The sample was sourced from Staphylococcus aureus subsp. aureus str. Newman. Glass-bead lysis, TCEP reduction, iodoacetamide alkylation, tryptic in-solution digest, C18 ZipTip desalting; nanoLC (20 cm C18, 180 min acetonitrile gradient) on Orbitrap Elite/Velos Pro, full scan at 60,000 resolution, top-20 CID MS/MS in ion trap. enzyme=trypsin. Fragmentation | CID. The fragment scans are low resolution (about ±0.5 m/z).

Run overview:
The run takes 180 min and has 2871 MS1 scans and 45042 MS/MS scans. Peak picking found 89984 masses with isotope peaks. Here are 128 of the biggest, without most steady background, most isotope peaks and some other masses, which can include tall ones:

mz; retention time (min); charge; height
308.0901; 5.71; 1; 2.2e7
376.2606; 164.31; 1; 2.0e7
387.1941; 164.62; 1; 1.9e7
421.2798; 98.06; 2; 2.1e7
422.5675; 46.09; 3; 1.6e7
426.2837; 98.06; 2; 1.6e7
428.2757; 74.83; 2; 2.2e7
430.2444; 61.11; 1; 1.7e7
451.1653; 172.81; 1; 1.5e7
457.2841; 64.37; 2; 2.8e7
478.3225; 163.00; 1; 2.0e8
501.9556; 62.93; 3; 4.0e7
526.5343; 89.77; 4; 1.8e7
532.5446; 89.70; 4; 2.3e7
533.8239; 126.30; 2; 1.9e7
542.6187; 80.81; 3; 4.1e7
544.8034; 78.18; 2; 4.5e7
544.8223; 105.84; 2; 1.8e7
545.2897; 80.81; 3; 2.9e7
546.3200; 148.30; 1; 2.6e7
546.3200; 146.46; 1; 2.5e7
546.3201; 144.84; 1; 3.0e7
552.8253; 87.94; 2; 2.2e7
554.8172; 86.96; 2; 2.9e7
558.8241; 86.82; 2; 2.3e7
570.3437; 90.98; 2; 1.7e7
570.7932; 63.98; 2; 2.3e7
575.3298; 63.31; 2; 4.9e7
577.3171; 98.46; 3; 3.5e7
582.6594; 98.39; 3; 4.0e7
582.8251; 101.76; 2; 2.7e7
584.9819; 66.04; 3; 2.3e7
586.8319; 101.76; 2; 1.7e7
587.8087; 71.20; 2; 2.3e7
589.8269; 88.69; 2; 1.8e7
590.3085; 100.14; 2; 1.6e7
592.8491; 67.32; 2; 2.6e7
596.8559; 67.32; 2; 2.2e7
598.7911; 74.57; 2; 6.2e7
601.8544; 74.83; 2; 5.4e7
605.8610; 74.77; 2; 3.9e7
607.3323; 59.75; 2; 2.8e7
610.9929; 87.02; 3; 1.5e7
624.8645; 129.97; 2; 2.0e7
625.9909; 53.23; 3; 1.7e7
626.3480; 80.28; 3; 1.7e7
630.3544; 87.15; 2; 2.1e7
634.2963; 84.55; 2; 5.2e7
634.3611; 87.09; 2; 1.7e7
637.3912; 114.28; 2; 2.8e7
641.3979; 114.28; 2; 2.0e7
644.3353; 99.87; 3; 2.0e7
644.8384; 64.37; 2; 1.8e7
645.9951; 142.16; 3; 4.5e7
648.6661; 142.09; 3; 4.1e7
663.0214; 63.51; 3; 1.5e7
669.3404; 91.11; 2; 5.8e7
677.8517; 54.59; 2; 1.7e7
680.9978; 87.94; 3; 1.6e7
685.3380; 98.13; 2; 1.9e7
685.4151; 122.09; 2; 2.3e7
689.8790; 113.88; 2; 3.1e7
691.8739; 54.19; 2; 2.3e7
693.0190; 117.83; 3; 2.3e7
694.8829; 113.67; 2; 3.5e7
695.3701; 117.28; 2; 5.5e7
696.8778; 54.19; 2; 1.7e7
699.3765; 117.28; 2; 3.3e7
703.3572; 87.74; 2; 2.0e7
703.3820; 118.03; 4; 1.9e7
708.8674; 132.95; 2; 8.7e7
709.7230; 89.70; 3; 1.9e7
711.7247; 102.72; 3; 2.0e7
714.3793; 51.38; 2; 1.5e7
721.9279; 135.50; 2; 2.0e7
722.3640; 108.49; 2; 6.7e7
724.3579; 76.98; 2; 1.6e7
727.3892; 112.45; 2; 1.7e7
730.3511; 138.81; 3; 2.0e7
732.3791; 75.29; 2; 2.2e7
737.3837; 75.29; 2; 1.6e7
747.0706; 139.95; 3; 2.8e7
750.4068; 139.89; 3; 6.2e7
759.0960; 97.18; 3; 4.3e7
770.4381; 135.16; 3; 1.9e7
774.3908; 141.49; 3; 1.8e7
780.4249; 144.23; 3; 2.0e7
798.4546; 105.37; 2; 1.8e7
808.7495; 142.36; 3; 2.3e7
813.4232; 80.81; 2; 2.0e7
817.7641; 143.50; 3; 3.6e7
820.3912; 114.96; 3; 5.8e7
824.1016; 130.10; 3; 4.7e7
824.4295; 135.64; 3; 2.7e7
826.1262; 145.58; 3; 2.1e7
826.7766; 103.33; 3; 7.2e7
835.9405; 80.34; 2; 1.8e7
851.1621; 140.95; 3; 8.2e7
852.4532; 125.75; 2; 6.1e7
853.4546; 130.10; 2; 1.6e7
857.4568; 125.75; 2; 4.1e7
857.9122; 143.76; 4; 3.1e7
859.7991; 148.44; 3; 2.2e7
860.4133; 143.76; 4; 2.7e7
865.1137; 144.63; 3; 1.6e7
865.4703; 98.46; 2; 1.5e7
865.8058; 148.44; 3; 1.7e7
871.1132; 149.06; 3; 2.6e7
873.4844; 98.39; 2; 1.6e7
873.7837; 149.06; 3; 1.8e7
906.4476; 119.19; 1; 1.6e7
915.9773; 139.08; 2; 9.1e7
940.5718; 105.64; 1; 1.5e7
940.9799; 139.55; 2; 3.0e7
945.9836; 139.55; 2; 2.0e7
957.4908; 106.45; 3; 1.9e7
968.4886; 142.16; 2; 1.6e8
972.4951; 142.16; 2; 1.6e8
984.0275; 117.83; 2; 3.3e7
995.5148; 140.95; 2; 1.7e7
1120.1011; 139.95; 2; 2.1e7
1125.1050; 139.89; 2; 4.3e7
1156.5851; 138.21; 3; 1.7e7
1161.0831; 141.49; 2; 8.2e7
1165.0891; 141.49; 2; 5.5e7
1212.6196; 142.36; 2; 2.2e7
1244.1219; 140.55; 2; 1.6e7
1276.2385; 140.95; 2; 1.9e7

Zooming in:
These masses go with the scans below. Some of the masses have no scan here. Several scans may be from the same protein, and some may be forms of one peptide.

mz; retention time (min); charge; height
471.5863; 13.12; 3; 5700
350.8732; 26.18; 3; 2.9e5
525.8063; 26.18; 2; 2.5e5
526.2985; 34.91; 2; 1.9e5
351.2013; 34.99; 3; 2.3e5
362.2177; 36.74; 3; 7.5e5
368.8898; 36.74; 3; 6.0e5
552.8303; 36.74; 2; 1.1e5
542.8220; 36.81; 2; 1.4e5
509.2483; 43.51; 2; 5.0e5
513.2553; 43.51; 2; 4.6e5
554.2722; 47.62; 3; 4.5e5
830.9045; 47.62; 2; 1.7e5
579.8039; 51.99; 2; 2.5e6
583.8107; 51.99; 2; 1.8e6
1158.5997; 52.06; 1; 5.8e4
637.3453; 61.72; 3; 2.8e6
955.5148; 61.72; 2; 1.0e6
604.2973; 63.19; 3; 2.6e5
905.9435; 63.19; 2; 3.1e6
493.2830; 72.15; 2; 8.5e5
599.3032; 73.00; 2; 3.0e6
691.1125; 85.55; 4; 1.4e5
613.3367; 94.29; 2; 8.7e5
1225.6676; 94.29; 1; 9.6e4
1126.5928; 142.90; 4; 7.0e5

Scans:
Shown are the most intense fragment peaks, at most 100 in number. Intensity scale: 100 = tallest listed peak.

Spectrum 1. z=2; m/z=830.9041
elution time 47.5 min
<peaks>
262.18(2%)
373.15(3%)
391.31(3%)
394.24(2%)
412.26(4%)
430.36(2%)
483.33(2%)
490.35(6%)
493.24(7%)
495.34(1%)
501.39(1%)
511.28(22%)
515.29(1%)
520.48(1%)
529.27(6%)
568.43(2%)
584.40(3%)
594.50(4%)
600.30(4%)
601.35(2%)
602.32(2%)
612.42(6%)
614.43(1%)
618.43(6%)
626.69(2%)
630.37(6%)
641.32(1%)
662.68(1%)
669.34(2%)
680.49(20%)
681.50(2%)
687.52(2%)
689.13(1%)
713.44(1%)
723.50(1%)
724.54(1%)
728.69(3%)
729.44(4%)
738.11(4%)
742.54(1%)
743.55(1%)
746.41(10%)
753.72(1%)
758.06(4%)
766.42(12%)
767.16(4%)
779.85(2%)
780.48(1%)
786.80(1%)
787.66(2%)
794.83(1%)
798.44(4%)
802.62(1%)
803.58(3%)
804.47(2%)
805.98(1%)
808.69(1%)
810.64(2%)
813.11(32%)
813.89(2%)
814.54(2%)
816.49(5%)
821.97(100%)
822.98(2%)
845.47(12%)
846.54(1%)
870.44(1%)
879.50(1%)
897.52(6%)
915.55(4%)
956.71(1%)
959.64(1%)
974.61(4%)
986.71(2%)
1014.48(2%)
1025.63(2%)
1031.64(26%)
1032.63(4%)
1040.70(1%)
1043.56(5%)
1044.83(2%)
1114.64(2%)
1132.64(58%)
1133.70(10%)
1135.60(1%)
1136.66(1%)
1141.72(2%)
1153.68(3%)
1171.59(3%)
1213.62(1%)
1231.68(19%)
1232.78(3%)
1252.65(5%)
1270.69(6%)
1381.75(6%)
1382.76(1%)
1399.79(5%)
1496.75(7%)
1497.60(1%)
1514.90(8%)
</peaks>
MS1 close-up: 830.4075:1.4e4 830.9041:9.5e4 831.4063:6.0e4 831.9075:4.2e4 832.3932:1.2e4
Match: EGDKVTGEVQQVEDK (near certain)
From: Small ribosomal subunit protein bS1 (rpsA, Q99U14)
Assignments: {"262.18": "y2", "391.31": "y3", "412.26": "b4-18", "430.36": "b4", "490.35": "y4", "511.28": "b5-18", "529.27": "b5", "600.30": "y5-18", "612.42": "b6-18", "618.43": "y5", "630.37": "b6", "680.49": "y12(2+)", "687.52": "b7", "729.44": "y6-17", "738.11": "y13(2+)", "746.41": "y6", "766.42": "y14(2+)", "798.44": "b8-18", "816.49": "b8", "821.97": "p-18(2+)", "845.47": "y7", "846.54": "y7 iso1", "897.52": "b9-18", "915.55": "b9", "974.61": "y8", "1031.64": "y9", "1032.63": "y9 iso1", "1043.56": "b10", "1132.64": "y10", "1133.70": "y10 iso1", "1153.68": "b11-18", "1171.59": "b11", "1231.68": "y11", "1232.78": "y11 iso1", "1252.65": "b12-18", "1270.69": "b12", "1381.75": "b13-18", "1399.79": "b13", "1496.75": "b14-18", "1497.60": "b14-18 iso1"}

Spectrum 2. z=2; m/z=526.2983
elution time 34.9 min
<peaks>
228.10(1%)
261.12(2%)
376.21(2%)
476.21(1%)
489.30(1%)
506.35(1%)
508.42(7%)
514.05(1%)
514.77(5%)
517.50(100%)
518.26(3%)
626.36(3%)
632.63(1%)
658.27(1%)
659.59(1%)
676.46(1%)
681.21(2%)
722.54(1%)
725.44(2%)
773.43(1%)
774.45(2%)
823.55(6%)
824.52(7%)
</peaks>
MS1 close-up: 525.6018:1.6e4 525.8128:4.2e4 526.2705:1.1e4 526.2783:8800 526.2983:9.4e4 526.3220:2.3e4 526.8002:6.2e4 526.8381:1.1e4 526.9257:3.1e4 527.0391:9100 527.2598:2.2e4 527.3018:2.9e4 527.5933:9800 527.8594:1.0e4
Match: QVVVHIN(+0.98)GGK (near certain)
From: Small ribosomal subunit protein bS1 (rpsA, Q99U14)
Assignments: {"376.21": "y4", "517.50": "p-18(2+)", "626.36": "y6", "676.46": "b6", "725.44": "y7", "824.52": "y8"}

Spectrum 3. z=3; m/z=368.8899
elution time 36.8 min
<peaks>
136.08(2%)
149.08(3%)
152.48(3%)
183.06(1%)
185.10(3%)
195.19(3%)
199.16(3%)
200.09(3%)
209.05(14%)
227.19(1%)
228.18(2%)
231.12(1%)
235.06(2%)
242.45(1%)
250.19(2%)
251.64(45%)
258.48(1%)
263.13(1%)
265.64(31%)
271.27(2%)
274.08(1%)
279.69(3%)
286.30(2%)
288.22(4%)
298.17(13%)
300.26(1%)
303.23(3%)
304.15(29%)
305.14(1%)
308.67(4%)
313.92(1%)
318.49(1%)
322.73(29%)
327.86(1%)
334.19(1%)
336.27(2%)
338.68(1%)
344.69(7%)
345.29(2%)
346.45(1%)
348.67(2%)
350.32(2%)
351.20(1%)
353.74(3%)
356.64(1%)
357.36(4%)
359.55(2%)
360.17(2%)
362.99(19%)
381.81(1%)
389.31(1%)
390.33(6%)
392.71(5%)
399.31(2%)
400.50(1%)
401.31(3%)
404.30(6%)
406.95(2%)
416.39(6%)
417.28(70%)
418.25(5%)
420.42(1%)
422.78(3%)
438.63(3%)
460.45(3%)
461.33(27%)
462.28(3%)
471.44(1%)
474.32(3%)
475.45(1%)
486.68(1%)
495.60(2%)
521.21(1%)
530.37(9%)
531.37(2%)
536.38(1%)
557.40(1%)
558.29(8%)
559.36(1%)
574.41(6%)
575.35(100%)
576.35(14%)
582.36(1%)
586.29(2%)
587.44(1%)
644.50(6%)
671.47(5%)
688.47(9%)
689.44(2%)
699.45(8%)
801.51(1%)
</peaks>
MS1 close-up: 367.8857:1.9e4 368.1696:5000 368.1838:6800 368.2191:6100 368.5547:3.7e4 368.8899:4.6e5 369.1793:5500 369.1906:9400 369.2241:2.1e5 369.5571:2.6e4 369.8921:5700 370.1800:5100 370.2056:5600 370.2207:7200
Match: R(+10.01)HLLNYLR(+10.01) (near certain)
From: Small ribosomal subunit protein uS15 (rpsO, A6QGH2)
Assignments: {"136.08": "imm Y", "185.10": "y1", "209.05": "b3(2+)", "265.64": "b4(2+)", "288.22": "y4(2+)", "298.17": "y2", "304.15": "b2", "322.73": "b5(2+)", "344.69": "y5(2+)", "362.99": "p-18(3+)", "401.31": "y6(2+)", "404.30": "b6(2+)", "417.28": "b3", "418.25": "b3 iso1", "461.33": "y3", "462.28": "y3 iso1", "530.37": "b4", "531.37": "b4 iso1", "575.35": "y4", "576.35": "y4 iso1", "644.50": "b5", "688.47": "y5", "689.44": "y5 iso1"}

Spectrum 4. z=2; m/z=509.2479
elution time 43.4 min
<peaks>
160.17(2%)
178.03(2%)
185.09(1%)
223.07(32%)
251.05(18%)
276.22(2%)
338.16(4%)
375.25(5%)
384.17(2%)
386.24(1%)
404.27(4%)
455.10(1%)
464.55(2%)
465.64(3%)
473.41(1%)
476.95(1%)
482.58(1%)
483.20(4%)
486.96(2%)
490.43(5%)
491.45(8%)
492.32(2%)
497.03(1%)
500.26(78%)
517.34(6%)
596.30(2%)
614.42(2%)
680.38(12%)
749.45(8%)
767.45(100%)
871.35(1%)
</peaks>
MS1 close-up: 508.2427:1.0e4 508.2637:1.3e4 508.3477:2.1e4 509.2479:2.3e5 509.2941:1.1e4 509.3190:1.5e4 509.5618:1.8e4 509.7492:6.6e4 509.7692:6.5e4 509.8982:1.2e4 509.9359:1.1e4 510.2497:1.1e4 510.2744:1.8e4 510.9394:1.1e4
Match: SYSYLQEK (near certain)
From: Small ribosomal subunit protein bS1 (rpsA, Q99U14)
Assignments: {"223.07": "a2", "251.05": "b2", "276.22": "y2", "338.16": "b3", "375.25": "y6-18(2+)", "404.27": "y3", "465.64": "y7(2+)", "483.20": "b4-18", "500.26": "p-18(2+)", "517.34": "y4", "596.30": "b5-18", "680.38": "y5", "749.45": "y6-18", "767.45": "y6"}

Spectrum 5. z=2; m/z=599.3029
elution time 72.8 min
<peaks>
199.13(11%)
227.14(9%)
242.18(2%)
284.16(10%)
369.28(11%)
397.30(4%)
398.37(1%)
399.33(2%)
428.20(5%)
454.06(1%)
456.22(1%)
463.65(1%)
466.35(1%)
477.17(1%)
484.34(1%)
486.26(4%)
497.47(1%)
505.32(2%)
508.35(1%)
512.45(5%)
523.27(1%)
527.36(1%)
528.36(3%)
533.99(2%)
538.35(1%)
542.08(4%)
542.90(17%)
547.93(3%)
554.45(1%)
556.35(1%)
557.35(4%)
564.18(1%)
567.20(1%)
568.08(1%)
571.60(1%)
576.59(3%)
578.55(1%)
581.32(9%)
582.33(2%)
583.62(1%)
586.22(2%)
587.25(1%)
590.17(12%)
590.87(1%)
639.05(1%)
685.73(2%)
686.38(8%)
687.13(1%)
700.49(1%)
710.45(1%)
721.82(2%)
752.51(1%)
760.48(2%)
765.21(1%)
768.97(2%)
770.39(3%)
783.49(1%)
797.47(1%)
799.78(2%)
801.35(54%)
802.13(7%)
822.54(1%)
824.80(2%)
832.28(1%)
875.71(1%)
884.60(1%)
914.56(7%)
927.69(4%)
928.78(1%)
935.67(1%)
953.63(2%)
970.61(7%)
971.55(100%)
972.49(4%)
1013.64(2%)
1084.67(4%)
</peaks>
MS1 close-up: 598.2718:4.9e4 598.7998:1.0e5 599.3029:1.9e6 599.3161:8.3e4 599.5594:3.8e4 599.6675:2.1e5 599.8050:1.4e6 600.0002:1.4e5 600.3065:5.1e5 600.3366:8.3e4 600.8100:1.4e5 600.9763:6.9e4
Match: ILGIDEENER(+10.01) (near certain)
From: Small ribosomal subunit protein bS1 (rpsA, Q99U14)
Assignments: {"199.13": "a2", "227.14": "b2", "284.16": "b3", "369.28": "a4", "397.30": "b4", "398.37": "b4 iso1", "428.20": "y3", "486.26": "y8(2+)", "512.45": "b5", "542.90": "y9(2+)", "557.35": "y4", "590.17": "p-18(2+)", "686.38": "y5", "770.39": "b7", "801.35": "y6", "914.56": "y7", "971.55": "y8", "972.49": "y8 iso1", "1013.64": "b9", "1084.67": "y9"}

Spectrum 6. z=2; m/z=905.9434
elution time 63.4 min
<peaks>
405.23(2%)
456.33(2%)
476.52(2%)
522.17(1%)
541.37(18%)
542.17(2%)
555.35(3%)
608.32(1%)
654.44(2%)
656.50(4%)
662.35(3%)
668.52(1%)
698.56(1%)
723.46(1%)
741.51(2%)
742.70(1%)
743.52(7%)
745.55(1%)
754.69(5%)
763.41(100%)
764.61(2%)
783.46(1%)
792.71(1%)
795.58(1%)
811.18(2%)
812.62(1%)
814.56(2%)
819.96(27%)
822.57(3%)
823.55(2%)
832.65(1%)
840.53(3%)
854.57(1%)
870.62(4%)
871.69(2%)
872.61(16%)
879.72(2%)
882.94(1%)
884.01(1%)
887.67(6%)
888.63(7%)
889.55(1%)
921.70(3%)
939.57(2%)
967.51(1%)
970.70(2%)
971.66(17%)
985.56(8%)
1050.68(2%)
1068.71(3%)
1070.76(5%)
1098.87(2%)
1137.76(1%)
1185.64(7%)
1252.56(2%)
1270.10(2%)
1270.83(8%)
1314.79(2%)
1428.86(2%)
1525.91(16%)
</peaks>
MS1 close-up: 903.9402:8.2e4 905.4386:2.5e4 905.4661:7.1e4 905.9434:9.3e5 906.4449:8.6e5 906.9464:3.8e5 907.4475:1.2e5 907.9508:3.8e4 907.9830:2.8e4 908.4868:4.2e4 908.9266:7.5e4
Match: ATLPNEDVVESDPSTTK(+8.01) (near certain)
From: Small ribosomal subunit protein bS1 (rpsA, Q99U14)
Assignments: {"541.37": "y5", "656.50": "y6", "743.52": "y7", "754.69": "y14-18(2+)", "763.41": "y14(2+)", "811.18": "y15-18(2+)", "819.96": "y15(2+)", "822.57": "b8-18", "840.53": "b8", "870.62": "y16(2+)", "872.61": "y8", "921.70": "b9-18", "971.66": "y9", "1050.68": "b10-18", "1068.71": "b10", "1070.76": "y10", "1185.64": "y11", "1270.83": "b12", "1428.86": "y13", "1525.91": "y14"}

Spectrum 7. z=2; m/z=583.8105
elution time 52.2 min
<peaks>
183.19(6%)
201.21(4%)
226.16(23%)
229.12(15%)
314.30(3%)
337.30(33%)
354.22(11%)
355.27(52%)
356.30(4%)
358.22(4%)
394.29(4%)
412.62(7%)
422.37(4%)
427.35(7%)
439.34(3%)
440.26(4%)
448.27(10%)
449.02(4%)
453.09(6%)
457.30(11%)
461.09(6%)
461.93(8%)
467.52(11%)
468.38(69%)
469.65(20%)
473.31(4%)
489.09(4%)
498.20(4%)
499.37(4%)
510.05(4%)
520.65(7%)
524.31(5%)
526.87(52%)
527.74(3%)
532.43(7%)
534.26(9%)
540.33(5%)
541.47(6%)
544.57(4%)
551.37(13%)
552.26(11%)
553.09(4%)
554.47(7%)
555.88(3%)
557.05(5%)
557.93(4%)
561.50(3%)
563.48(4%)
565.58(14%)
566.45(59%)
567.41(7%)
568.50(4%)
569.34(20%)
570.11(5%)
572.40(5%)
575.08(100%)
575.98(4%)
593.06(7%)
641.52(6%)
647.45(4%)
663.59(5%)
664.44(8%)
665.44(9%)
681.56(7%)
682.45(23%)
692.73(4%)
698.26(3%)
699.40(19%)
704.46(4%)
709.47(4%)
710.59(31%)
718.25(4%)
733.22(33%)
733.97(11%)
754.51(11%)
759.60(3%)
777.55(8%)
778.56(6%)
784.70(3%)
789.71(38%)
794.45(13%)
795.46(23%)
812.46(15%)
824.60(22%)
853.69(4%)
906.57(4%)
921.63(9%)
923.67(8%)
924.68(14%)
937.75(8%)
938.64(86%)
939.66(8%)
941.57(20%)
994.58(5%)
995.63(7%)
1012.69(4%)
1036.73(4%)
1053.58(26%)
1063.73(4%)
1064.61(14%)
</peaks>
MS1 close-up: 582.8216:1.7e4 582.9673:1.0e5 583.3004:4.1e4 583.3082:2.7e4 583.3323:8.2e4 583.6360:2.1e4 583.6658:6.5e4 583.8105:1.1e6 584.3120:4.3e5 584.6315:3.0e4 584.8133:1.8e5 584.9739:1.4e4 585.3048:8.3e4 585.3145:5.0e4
Match: LDNNEIIEAK(+8.01) (near certain)
From: Small ribosomal subunit protein bS1 (rpsA, Q99U14)
Assignments: {"201.21": "a2", "226.16": "y2", "229.12": "b2", "337.30": "y3-18", "355.27": "y3", "356.30": "y3 iso1", "439.34": "b4-18", "440.26": "b4-17", "457.30": "b4", "468.38": "y4", "563.48": "y5-18", "569.34": "b5-17", "575.08": "p-18(2+)", "682.45": "b6-17", "699.40": "b6", "710.59": "y6", "794.45": "b7-18", "795.46": "b7-17", "812.46": "b7", "824.60": "y7", "921.63": "y8-17", "938.64": "y8", "939.66": "y8 iso1", "941.57": "b8", "994.58": "b9-18", "995.63": "b9-17", "1012.69": "b9", "1053.58": "y9"}

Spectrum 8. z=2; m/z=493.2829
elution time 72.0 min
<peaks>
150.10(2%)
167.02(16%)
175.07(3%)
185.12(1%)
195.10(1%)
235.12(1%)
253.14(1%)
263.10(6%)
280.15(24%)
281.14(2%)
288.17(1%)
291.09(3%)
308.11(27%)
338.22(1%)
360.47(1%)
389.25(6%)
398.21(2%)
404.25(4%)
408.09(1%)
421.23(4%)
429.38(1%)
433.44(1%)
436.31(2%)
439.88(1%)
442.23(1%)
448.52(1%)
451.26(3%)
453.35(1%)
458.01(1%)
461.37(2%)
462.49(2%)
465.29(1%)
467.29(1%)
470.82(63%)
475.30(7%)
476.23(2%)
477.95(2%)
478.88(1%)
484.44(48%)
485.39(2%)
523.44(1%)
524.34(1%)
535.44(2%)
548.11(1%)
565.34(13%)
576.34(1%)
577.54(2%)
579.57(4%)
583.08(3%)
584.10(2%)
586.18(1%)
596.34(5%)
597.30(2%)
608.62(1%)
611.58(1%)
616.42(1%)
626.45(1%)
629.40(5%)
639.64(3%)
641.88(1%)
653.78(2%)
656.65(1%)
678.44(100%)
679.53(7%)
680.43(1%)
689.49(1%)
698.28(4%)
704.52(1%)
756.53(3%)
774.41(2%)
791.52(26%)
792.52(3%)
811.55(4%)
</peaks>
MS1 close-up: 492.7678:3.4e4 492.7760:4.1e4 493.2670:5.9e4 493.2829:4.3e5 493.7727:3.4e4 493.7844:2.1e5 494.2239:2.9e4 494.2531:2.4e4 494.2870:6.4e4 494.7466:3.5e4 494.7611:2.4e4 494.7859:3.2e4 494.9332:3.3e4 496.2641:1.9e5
Match: (+57.02)-HLLNYLR (very likely)
From: Small ribosomal subunit protein uS15 (rpsO, A6QGH2)
Assignments: {"167.02": "a1", "175.07": "y1", "280.15": "a2", "308.11": "b2", "421.23": "b3", "451.26": "y3", "484.44": "p-18(2+)", "535.44": "b4", "565.34": "y4", "678.44": "y5", "679.53": "y5 iso1", "698.28": "b5", "791.52": "y6", "792.52": "y6 iso1", "811.55": "b6"}

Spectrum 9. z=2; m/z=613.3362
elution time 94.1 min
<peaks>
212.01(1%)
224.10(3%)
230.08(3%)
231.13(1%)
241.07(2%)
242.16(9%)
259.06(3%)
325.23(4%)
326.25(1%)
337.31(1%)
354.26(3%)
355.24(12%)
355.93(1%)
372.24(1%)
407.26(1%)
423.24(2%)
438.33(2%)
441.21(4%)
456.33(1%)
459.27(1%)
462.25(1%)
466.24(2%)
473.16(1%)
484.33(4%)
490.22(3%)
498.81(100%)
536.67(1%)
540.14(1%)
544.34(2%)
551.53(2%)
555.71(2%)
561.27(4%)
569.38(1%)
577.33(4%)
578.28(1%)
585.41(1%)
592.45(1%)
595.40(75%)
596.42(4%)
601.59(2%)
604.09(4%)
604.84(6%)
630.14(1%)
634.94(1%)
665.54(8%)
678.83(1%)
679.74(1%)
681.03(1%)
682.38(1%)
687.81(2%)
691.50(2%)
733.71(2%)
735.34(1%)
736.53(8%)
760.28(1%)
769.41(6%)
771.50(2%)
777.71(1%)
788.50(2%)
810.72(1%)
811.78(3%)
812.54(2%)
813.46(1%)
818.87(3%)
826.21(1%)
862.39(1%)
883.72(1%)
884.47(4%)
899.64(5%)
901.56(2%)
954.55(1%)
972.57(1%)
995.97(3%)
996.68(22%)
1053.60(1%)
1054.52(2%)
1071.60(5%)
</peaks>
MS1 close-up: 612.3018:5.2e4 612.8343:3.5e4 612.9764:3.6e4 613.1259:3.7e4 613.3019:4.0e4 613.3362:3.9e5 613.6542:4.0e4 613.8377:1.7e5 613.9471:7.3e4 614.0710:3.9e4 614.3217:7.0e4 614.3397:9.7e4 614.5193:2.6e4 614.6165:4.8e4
Match: DNPYANLIAVK(+8.01) (near certain)
From: Lipoprotein (NWMN_0782, A0A0H3K6X5)
Assignments: {"230.08": "b2", "325.23": "y3", "438.33": "y4", "490.22": "b4", "498.81": "y9(2+)", "544.34": "b5-17", "561.27": "b5", "665.54": "y6", "736.53": "y7", "771.50": "b7-17", "884.47": "b8-17", "899.64": "y8", "901.56": "b8", "996.68": "y9", "1071.60": "b10"}

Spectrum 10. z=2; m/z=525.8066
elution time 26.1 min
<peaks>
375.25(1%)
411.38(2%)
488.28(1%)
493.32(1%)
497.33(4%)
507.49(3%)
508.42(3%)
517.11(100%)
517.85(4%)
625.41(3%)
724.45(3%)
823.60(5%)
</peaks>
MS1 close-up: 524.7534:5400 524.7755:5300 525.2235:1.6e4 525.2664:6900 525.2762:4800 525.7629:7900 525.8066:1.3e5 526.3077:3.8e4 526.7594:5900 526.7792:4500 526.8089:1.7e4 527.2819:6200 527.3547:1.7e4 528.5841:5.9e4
Match: QVVVHINGGK (near certain)
From: Small ribosomal subunit protein bS1 (rpsA, Q99U14)
Assignments: {"375.25": "y4", "488.28": "y5", "517.11": "p-18(2+)", "625.41": "y6", "724.45": "y7", "823.60": "y8"}

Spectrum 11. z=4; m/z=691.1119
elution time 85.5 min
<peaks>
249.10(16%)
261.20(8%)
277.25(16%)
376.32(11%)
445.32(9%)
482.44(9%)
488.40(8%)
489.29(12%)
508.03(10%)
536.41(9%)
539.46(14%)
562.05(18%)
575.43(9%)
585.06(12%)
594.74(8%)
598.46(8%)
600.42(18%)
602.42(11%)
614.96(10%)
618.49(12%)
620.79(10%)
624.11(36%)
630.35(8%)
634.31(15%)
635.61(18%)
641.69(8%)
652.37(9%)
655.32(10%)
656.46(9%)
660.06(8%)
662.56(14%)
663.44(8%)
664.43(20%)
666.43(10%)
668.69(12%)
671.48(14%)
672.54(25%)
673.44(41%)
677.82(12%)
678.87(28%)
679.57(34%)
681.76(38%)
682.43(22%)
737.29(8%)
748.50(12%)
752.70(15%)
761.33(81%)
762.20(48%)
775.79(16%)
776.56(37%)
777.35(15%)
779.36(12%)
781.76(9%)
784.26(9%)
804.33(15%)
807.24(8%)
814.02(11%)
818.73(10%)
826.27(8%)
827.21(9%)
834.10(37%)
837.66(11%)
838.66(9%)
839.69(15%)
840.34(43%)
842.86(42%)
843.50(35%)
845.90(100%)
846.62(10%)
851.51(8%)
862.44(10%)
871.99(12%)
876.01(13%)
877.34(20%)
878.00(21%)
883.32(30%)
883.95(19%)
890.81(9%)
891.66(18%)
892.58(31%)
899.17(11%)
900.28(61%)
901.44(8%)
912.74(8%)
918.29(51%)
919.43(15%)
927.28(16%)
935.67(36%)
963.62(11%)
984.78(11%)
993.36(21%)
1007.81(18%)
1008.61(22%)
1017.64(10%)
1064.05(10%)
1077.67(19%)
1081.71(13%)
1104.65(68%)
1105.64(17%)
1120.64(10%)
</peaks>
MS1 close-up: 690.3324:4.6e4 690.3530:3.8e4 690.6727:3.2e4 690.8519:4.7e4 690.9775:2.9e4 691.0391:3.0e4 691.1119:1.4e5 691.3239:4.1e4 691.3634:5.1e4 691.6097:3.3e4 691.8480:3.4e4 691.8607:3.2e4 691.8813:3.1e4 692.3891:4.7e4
Match: LLDK(+8.01)GEIDANYFQHTPYLNTEK(+8.01)K(+8.01) (near certain)
From: Lipoprotein (NWMN_0782, A0A0H3K6X5)
Assignments: {"482.44": "b9(2+)", "539.46": "b10(2+)", "620.79": "b11(2+)", "624.11": "y10(2+) or y15(3+)", "664.43": "b6", "737.29": "y18-18(3+)", "748.50": "y6", "761.33": "y12(2+)", "827.21": "b14(2+)", "842.86": "y13(2+)", "845.90": "y21(3+)", "892.58": "b8", "900.28": "y14(2+)", "935.67": "y15(2+)", "963.62": "b9", "993.36": "y16(2+)", "1007.81": "b17(2+)", "1008.61": "y8", "1064.05": "b18(2+)", "1077.67": "b10"}

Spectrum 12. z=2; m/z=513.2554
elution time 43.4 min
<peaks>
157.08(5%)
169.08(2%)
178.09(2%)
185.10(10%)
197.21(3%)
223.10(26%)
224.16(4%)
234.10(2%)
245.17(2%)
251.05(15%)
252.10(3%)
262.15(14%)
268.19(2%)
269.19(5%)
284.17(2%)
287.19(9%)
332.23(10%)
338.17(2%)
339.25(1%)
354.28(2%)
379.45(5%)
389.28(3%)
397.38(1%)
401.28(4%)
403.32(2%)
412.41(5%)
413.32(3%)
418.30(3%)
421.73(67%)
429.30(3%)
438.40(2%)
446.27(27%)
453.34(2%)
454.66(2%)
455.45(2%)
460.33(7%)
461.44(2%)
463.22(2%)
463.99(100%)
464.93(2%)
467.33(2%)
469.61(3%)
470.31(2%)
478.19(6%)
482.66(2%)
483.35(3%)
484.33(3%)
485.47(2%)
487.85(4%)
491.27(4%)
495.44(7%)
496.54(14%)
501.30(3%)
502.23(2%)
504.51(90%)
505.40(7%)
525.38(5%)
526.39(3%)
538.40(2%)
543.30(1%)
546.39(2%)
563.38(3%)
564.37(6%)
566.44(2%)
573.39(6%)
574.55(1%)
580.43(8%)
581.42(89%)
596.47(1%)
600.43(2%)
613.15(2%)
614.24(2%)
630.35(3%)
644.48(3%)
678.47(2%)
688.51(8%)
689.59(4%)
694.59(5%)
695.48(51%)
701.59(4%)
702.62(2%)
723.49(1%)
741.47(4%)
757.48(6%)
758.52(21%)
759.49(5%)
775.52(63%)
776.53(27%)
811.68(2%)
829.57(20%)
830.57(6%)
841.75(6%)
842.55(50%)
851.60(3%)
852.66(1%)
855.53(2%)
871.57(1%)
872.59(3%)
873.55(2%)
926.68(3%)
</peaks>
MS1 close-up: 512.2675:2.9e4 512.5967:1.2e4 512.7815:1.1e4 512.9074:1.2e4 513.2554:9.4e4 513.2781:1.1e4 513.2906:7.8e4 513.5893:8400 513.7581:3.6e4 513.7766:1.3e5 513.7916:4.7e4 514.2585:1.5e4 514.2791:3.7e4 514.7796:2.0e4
Against scan 4, the neutral mass is about 8.01 Da heavier. Shared peaks include scan 4's b2 and b3. Moved by the same mass: scan 4's y2 to 284.17, y3 to 412.41, y4 to 525.38, y5 to 688.51, y6 to 775.52.
Match: SYSYLQEK(+8.01) (near certain)
From: Small ribosomal subunit protein bS1 (rpsA, Q99U14)
Assignments: {"223.10": "a2", "251.05": "b2", "284.17": "y2", "338.17": "b3", "412.41": "y3", "483.35": "b4-18", "501.30": "b4", "504.51": "p-18(2+)", "525.38": "y4", "614.24": "b5", "688.51": "y5", "689.59": "y5 iso1", "757.48": "y6-18", "758.52": "y6-17", "759.49": "y6-17 iso1", "775.52": "y6", "776.53": "y6 iso1"}

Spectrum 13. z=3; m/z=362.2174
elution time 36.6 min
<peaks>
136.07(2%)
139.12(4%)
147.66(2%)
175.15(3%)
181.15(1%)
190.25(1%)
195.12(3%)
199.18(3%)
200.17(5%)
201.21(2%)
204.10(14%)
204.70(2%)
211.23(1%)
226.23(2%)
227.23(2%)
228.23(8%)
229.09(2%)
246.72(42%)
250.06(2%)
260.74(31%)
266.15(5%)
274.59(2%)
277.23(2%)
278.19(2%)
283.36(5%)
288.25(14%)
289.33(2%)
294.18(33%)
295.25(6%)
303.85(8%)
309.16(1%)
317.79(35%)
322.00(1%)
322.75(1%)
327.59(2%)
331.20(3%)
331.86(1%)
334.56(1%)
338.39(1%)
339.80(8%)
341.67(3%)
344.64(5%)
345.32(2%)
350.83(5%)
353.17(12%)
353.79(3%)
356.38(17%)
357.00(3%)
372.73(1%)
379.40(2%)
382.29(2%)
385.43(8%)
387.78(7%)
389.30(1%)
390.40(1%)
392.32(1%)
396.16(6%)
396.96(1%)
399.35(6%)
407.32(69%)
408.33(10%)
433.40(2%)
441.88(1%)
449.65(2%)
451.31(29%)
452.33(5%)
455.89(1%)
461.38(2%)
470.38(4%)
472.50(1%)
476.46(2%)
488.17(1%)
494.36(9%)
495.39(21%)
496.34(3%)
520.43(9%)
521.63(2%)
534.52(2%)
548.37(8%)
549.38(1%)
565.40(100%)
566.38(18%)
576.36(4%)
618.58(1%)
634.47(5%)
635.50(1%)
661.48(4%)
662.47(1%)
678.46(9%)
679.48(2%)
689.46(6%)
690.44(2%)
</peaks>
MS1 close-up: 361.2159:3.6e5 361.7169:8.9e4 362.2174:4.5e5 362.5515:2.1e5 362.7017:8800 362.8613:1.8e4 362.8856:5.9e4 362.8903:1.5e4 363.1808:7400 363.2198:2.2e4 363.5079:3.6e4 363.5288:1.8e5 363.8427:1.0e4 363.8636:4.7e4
Relative to scan 8, this peptide measures about 99.08 Da heavier. Shared peaks include scan 8's y1, y3, y4 and y5. Moved by the same mass: that scan's b2 to 407.32 (b3 here), b3 to 520.43 (b4 here), b4 to 634.47 (b5 here).
Match: RHLLNYLR (near certain)
From: Small ribosomal subunit protein uS15 (rpsO, A6QGH2)
Assignments: {"136.07": "imm Y", "175.15": "y1", "204.10": "b3(2+)", "260.74": "b4(2+)", "277.23": "b2-17", "283.36": "y4(2+)", "288.25": "y2", "294.18": "b2", "317.79": "b5(2+)", "339.80": "y5(2+)", "356.38": "p-18(3+)", "379.40": "a3", "399.35": "b6(2+)", "407.32": "b3", "408.33": "b3 iso1", "451.31": "y3", "452.33": "y3 iso1", "520.43": "b4", "565.40": "y4", "566.38": "y4 iso1", "634.47": "b5", "635.50": "b5 iso1", "678.46": "y5", "679.48": "y5 iso1"}

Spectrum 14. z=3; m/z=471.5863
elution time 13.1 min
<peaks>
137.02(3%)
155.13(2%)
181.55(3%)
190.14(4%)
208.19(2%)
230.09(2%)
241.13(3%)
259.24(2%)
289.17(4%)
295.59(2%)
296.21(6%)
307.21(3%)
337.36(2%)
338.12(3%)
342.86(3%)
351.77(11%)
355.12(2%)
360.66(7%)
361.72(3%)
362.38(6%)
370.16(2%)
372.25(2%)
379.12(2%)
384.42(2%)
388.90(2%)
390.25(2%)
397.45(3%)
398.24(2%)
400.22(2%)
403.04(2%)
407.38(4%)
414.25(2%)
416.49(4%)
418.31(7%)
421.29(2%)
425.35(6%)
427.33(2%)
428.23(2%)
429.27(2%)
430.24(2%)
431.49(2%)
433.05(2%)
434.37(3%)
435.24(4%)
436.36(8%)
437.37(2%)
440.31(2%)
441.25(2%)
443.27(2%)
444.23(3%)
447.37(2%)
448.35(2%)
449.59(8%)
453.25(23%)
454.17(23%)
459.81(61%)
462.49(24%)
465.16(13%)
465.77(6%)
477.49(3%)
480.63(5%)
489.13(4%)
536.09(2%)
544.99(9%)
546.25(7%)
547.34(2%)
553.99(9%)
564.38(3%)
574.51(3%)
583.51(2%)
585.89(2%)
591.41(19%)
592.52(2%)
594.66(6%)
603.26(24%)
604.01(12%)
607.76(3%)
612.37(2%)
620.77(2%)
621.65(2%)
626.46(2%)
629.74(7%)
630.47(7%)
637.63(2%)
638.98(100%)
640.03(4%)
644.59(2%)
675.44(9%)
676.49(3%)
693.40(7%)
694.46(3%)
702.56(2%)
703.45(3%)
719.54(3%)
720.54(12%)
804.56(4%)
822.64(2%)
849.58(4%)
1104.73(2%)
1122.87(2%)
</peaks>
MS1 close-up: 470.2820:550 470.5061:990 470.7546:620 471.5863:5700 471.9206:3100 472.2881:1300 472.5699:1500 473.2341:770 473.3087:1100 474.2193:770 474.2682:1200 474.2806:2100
Match: K(+8.01)AVEQEENDAK(+8.01)K(+8.01) (near certain)
From: Small ribosomal subunit protein bS1 (rpsA, Q99U14)
Assignments: {"208.19": "b2", "307.21": "b3", "351.77": "y6-18(2+)", "362.38": "y3", "418.31": "b4-18", "425.35": "y7(2+)", "436.36": "b4", "437.37": "b4 iso1", "459.81": "b8-18(2+)", "477.49": "y4", "544.99": "y9-18(2+)", "553.99": "y9(2+)", "564.38": "b5", "591.41": "y5", "592.52": "y5 iso1", "603.26": "y10(2+)", "638.98": "y11(2+)", "675.44": "b6-18", "676.49": "b6-18 iso1", "693.40": "b6", "694.46": "b6 iso1", "720.54": "y6", "822.64": "b7", "849.58": "y7"}

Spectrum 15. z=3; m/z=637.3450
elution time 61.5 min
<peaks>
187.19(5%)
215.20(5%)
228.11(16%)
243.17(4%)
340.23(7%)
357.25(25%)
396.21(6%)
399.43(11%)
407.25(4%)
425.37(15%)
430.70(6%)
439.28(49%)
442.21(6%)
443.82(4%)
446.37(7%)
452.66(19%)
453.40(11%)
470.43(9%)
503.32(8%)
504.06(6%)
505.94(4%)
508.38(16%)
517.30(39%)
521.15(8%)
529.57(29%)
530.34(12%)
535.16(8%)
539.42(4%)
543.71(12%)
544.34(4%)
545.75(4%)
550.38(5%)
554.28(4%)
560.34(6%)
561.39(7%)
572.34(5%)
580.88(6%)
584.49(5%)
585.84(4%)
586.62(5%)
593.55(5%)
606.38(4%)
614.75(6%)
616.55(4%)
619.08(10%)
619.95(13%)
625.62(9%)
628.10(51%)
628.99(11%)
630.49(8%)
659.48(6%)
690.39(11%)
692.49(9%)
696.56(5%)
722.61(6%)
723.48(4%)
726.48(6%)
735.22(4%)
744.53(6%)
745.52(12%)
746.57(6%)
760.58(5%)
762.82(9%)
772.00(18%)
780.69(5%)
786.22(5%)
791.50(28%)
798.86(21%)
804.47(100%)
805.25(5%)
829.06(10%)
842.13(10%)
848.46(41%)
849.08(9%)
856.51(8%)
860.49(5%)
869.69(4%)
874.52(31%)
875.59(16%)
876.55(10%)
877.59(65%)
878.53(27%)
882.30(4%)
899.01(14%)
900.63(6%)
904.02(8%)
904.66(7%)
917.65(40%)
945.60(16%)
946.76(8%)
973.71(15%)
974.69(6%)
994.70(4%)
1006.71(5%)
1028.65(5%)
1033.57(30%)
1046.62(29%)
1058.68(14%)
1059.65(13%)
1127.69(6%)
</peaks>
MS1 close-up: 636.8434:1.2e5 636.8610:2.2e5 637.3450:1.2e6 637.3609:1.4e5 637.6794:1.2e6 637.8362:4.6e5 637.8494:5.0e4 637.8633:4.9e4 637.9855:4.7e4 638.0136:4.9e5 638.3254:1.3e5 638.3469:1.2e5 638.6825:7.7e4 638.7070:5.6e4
Match: HIGTPGEVLEPGQQVNVK(+8.01) (near certain)
From: Small ribosomal subunit protein bS1 (rpsA, Q99U14)
Assignments: {"439.28": "y8(2+)", "504.06": "y9(2+)", "508.38": "b10-18(2+)", "517.30": "b10(2+)", "560.34": "y10(2+)", "692.49": "b7", "722.61": "b14(2+)", "772.00": "b15(2+)", "791.50": "b8", "829.06": "b16(2+)", "877.59": "y8", "904.66": "b9", "1006.71": "y9", "1033.57": "b10"}

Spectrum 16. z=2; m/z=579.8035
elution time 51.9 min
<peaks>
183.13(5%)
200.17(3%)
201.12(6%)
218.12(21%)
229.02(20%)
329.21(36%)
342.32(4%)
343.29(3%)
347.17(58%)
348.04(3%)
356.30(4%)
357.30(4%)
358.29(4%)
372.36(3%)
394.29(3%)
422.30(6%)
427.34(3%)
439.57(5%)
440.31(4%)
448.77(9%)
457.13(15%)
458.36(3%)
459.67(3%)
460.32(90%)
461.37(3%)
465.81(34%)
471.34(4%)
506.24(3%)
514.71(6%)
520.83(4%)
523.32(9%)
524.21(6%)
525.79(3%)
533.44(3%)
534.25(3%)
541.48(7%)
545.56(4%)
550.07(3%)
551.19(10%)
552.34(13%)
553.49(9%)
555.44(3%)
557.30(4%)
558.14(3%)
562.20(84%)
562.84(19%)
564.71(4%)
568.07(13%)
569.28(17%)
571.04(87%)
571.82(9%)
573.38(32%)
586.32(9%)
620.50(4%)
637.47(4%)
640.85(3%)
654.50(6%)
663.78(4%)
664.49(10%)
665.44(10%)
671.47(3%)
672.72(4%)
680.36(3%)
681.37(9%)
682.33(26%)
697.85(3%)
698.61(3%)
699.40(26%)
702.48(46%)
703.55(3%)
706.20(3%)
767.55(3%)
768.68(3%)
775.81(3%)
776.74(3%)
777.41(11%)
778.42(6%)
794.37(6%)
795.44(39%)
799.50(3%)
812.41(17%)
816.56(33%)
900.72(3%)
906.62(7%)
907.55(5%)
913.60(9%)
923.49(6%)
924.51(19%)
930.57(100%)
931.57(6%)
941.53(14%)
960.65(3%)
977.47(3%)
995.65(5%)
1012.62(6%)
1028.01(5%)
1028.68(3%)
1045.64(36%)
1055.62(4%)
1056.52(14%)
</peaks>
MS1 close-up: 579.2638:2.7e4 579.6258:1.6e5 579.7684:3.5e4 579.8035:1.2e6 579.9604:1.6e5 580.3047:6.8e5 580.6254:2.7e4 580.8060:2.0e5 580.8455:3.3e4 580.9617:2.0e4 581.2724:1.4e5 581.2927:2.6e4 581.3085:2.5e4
Compared with scan 7, the neutral mass is about 8.01 Da lighter. The peaks in common include scan 7's b2, b4, b6, b7, b8 and b9. Moved by the same mass: that scan's y2 to 218.12, y3 to 347.17, y4 to 460.32, y6 to 702.48, y7 to 816.56.
Match: LDNNEIIEAK (near certain)
From: Small ribosomal subunit protein bS1 (rpsA, Q99U14)
Assignments: {"200.17": "y2-18", "218.12": "y2", "229.02": "b2", "329.21": "y3-18", "347.17": "y3", "440.31": "b4-17", "457.13": "b4", "460.32": "y4", "461.37": "y4 iso1", "465.81": "y8(2+)", "523.32": "y9(2+)", "555.44": "y5-18", "569.28": "b5-17", "571.04": "p-18(2+)", "573.38": "y5", "586.32": "b5", "681.37": "b6-18", "682.33": "b6-17", "699.40": "b6", "702.48": "y6", "703.55": "y6 iso1", "794.37": "b7-18", "795.44": "b7-17", "799.50": "y7-17", "812.41": "b7", "816.56": "y7", "913.60": "y8-17 or a8", "923.49": "b8-18", "924.51": "b8-17", "930.57": "y8", "931.57": "y8 iso1", "941.53": "b8", "1012.62": "b9", "1045.64": "y9"}

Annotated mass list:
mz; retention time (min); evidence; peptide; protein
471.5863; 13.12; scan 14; K(+8.01)AVEQEENDAK(+8.01)K(+8.01); rpsA
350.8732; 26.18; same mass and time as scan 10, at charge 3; QVVVHINGGK; rpsA
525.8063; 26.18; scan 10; QVVVHINGGK; rpsA
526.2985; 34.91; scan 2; QVVVHIN(+0.98)GGK; rpsA
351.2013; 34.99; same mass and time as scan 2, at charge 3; QVVVHIN(+0.98)GGK; rpsA
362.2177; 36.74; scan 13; RHLLNYLR; rpsO
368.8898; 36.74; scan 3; R(+10.01)HLLNYLR(+10.01); rpsO
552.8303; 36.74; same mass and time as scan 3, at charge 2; R(+10.01)HLLNYLR(+10.01); rpsO
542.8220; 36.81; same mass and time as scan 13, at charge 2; RHLLNYLR; rpsO
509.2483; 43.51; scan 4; SYSYLQEK; rpsA
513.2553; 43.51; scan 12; SYSYLQEK(+8.01); rpsA
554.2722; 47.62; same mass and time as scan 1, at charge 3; EGDKVTGEVQQVEDK; rpsA
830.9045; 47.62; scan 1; EGDKVTGEVQQVEDK; rpsA
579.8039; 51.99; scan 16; LDNNEIIEAK; rpsA
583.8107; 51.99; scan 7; LDNNEIIEAK(+8.01); rpsA
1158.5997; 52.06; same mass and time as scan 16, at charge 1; LDNNEIIEAK; rpsA
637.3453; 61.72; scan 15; HIGTPGEVLEPGQQVNVK(+8.01); rpsA
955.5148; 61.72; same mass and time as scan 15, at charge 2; HIGTPGEVLEPGQQVNVK(+8.01); rpsA
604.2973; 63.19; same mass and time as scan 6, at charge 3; ATLPNEDVVESDPSTTK(+8.01); rpsA
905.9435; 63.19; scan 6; ATLPNEDVVESDPSTTK(+8.01); rpsA
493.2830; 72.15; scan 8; (+57.02)-HLLNYLR; rpsO
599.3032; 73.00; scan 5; ILGIDEENER(+10.01); rpsA
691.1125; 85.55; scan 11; LLDK(+8.01)GEIDANYFQHTPYLNTEK(+8.01)K(+8.01); Lipoprotein (A0A0H3K6X5)
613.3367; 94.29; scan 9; DNPYANLIAVK(+8.01); Lipoprotein (A0A0H3K6X5)
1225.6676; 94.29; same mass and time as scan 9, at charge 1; DNPYANLIAVK(+8.01); Lipoprotein (A0A0H3K6X5)
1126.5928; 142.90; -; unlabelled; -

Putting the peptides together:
- Scans 1, 2, 4, 5, 6, 7, 10, 12, 14, 15 and 16: 8 peptides of Small ribosomal subunit protein bS1 (rpsA, Q99U14). These scans cover residues 15-39, 97-114, 173-184, 315-342 and 349-365 of its 391 residues.
- Scans 3, 8 and 13: 2 peptides of Small ribosomal subunit protein uS15 (rpsO, A6QGH2). These scans cover residues 64-71 of its 89 residues.
- Scans 9 and 11: 2 peptides of Lipoprotein (NWMN_0782, A0A0H3K6X5). These scans cover residues 74-96 and 226-236 of its 273 residues.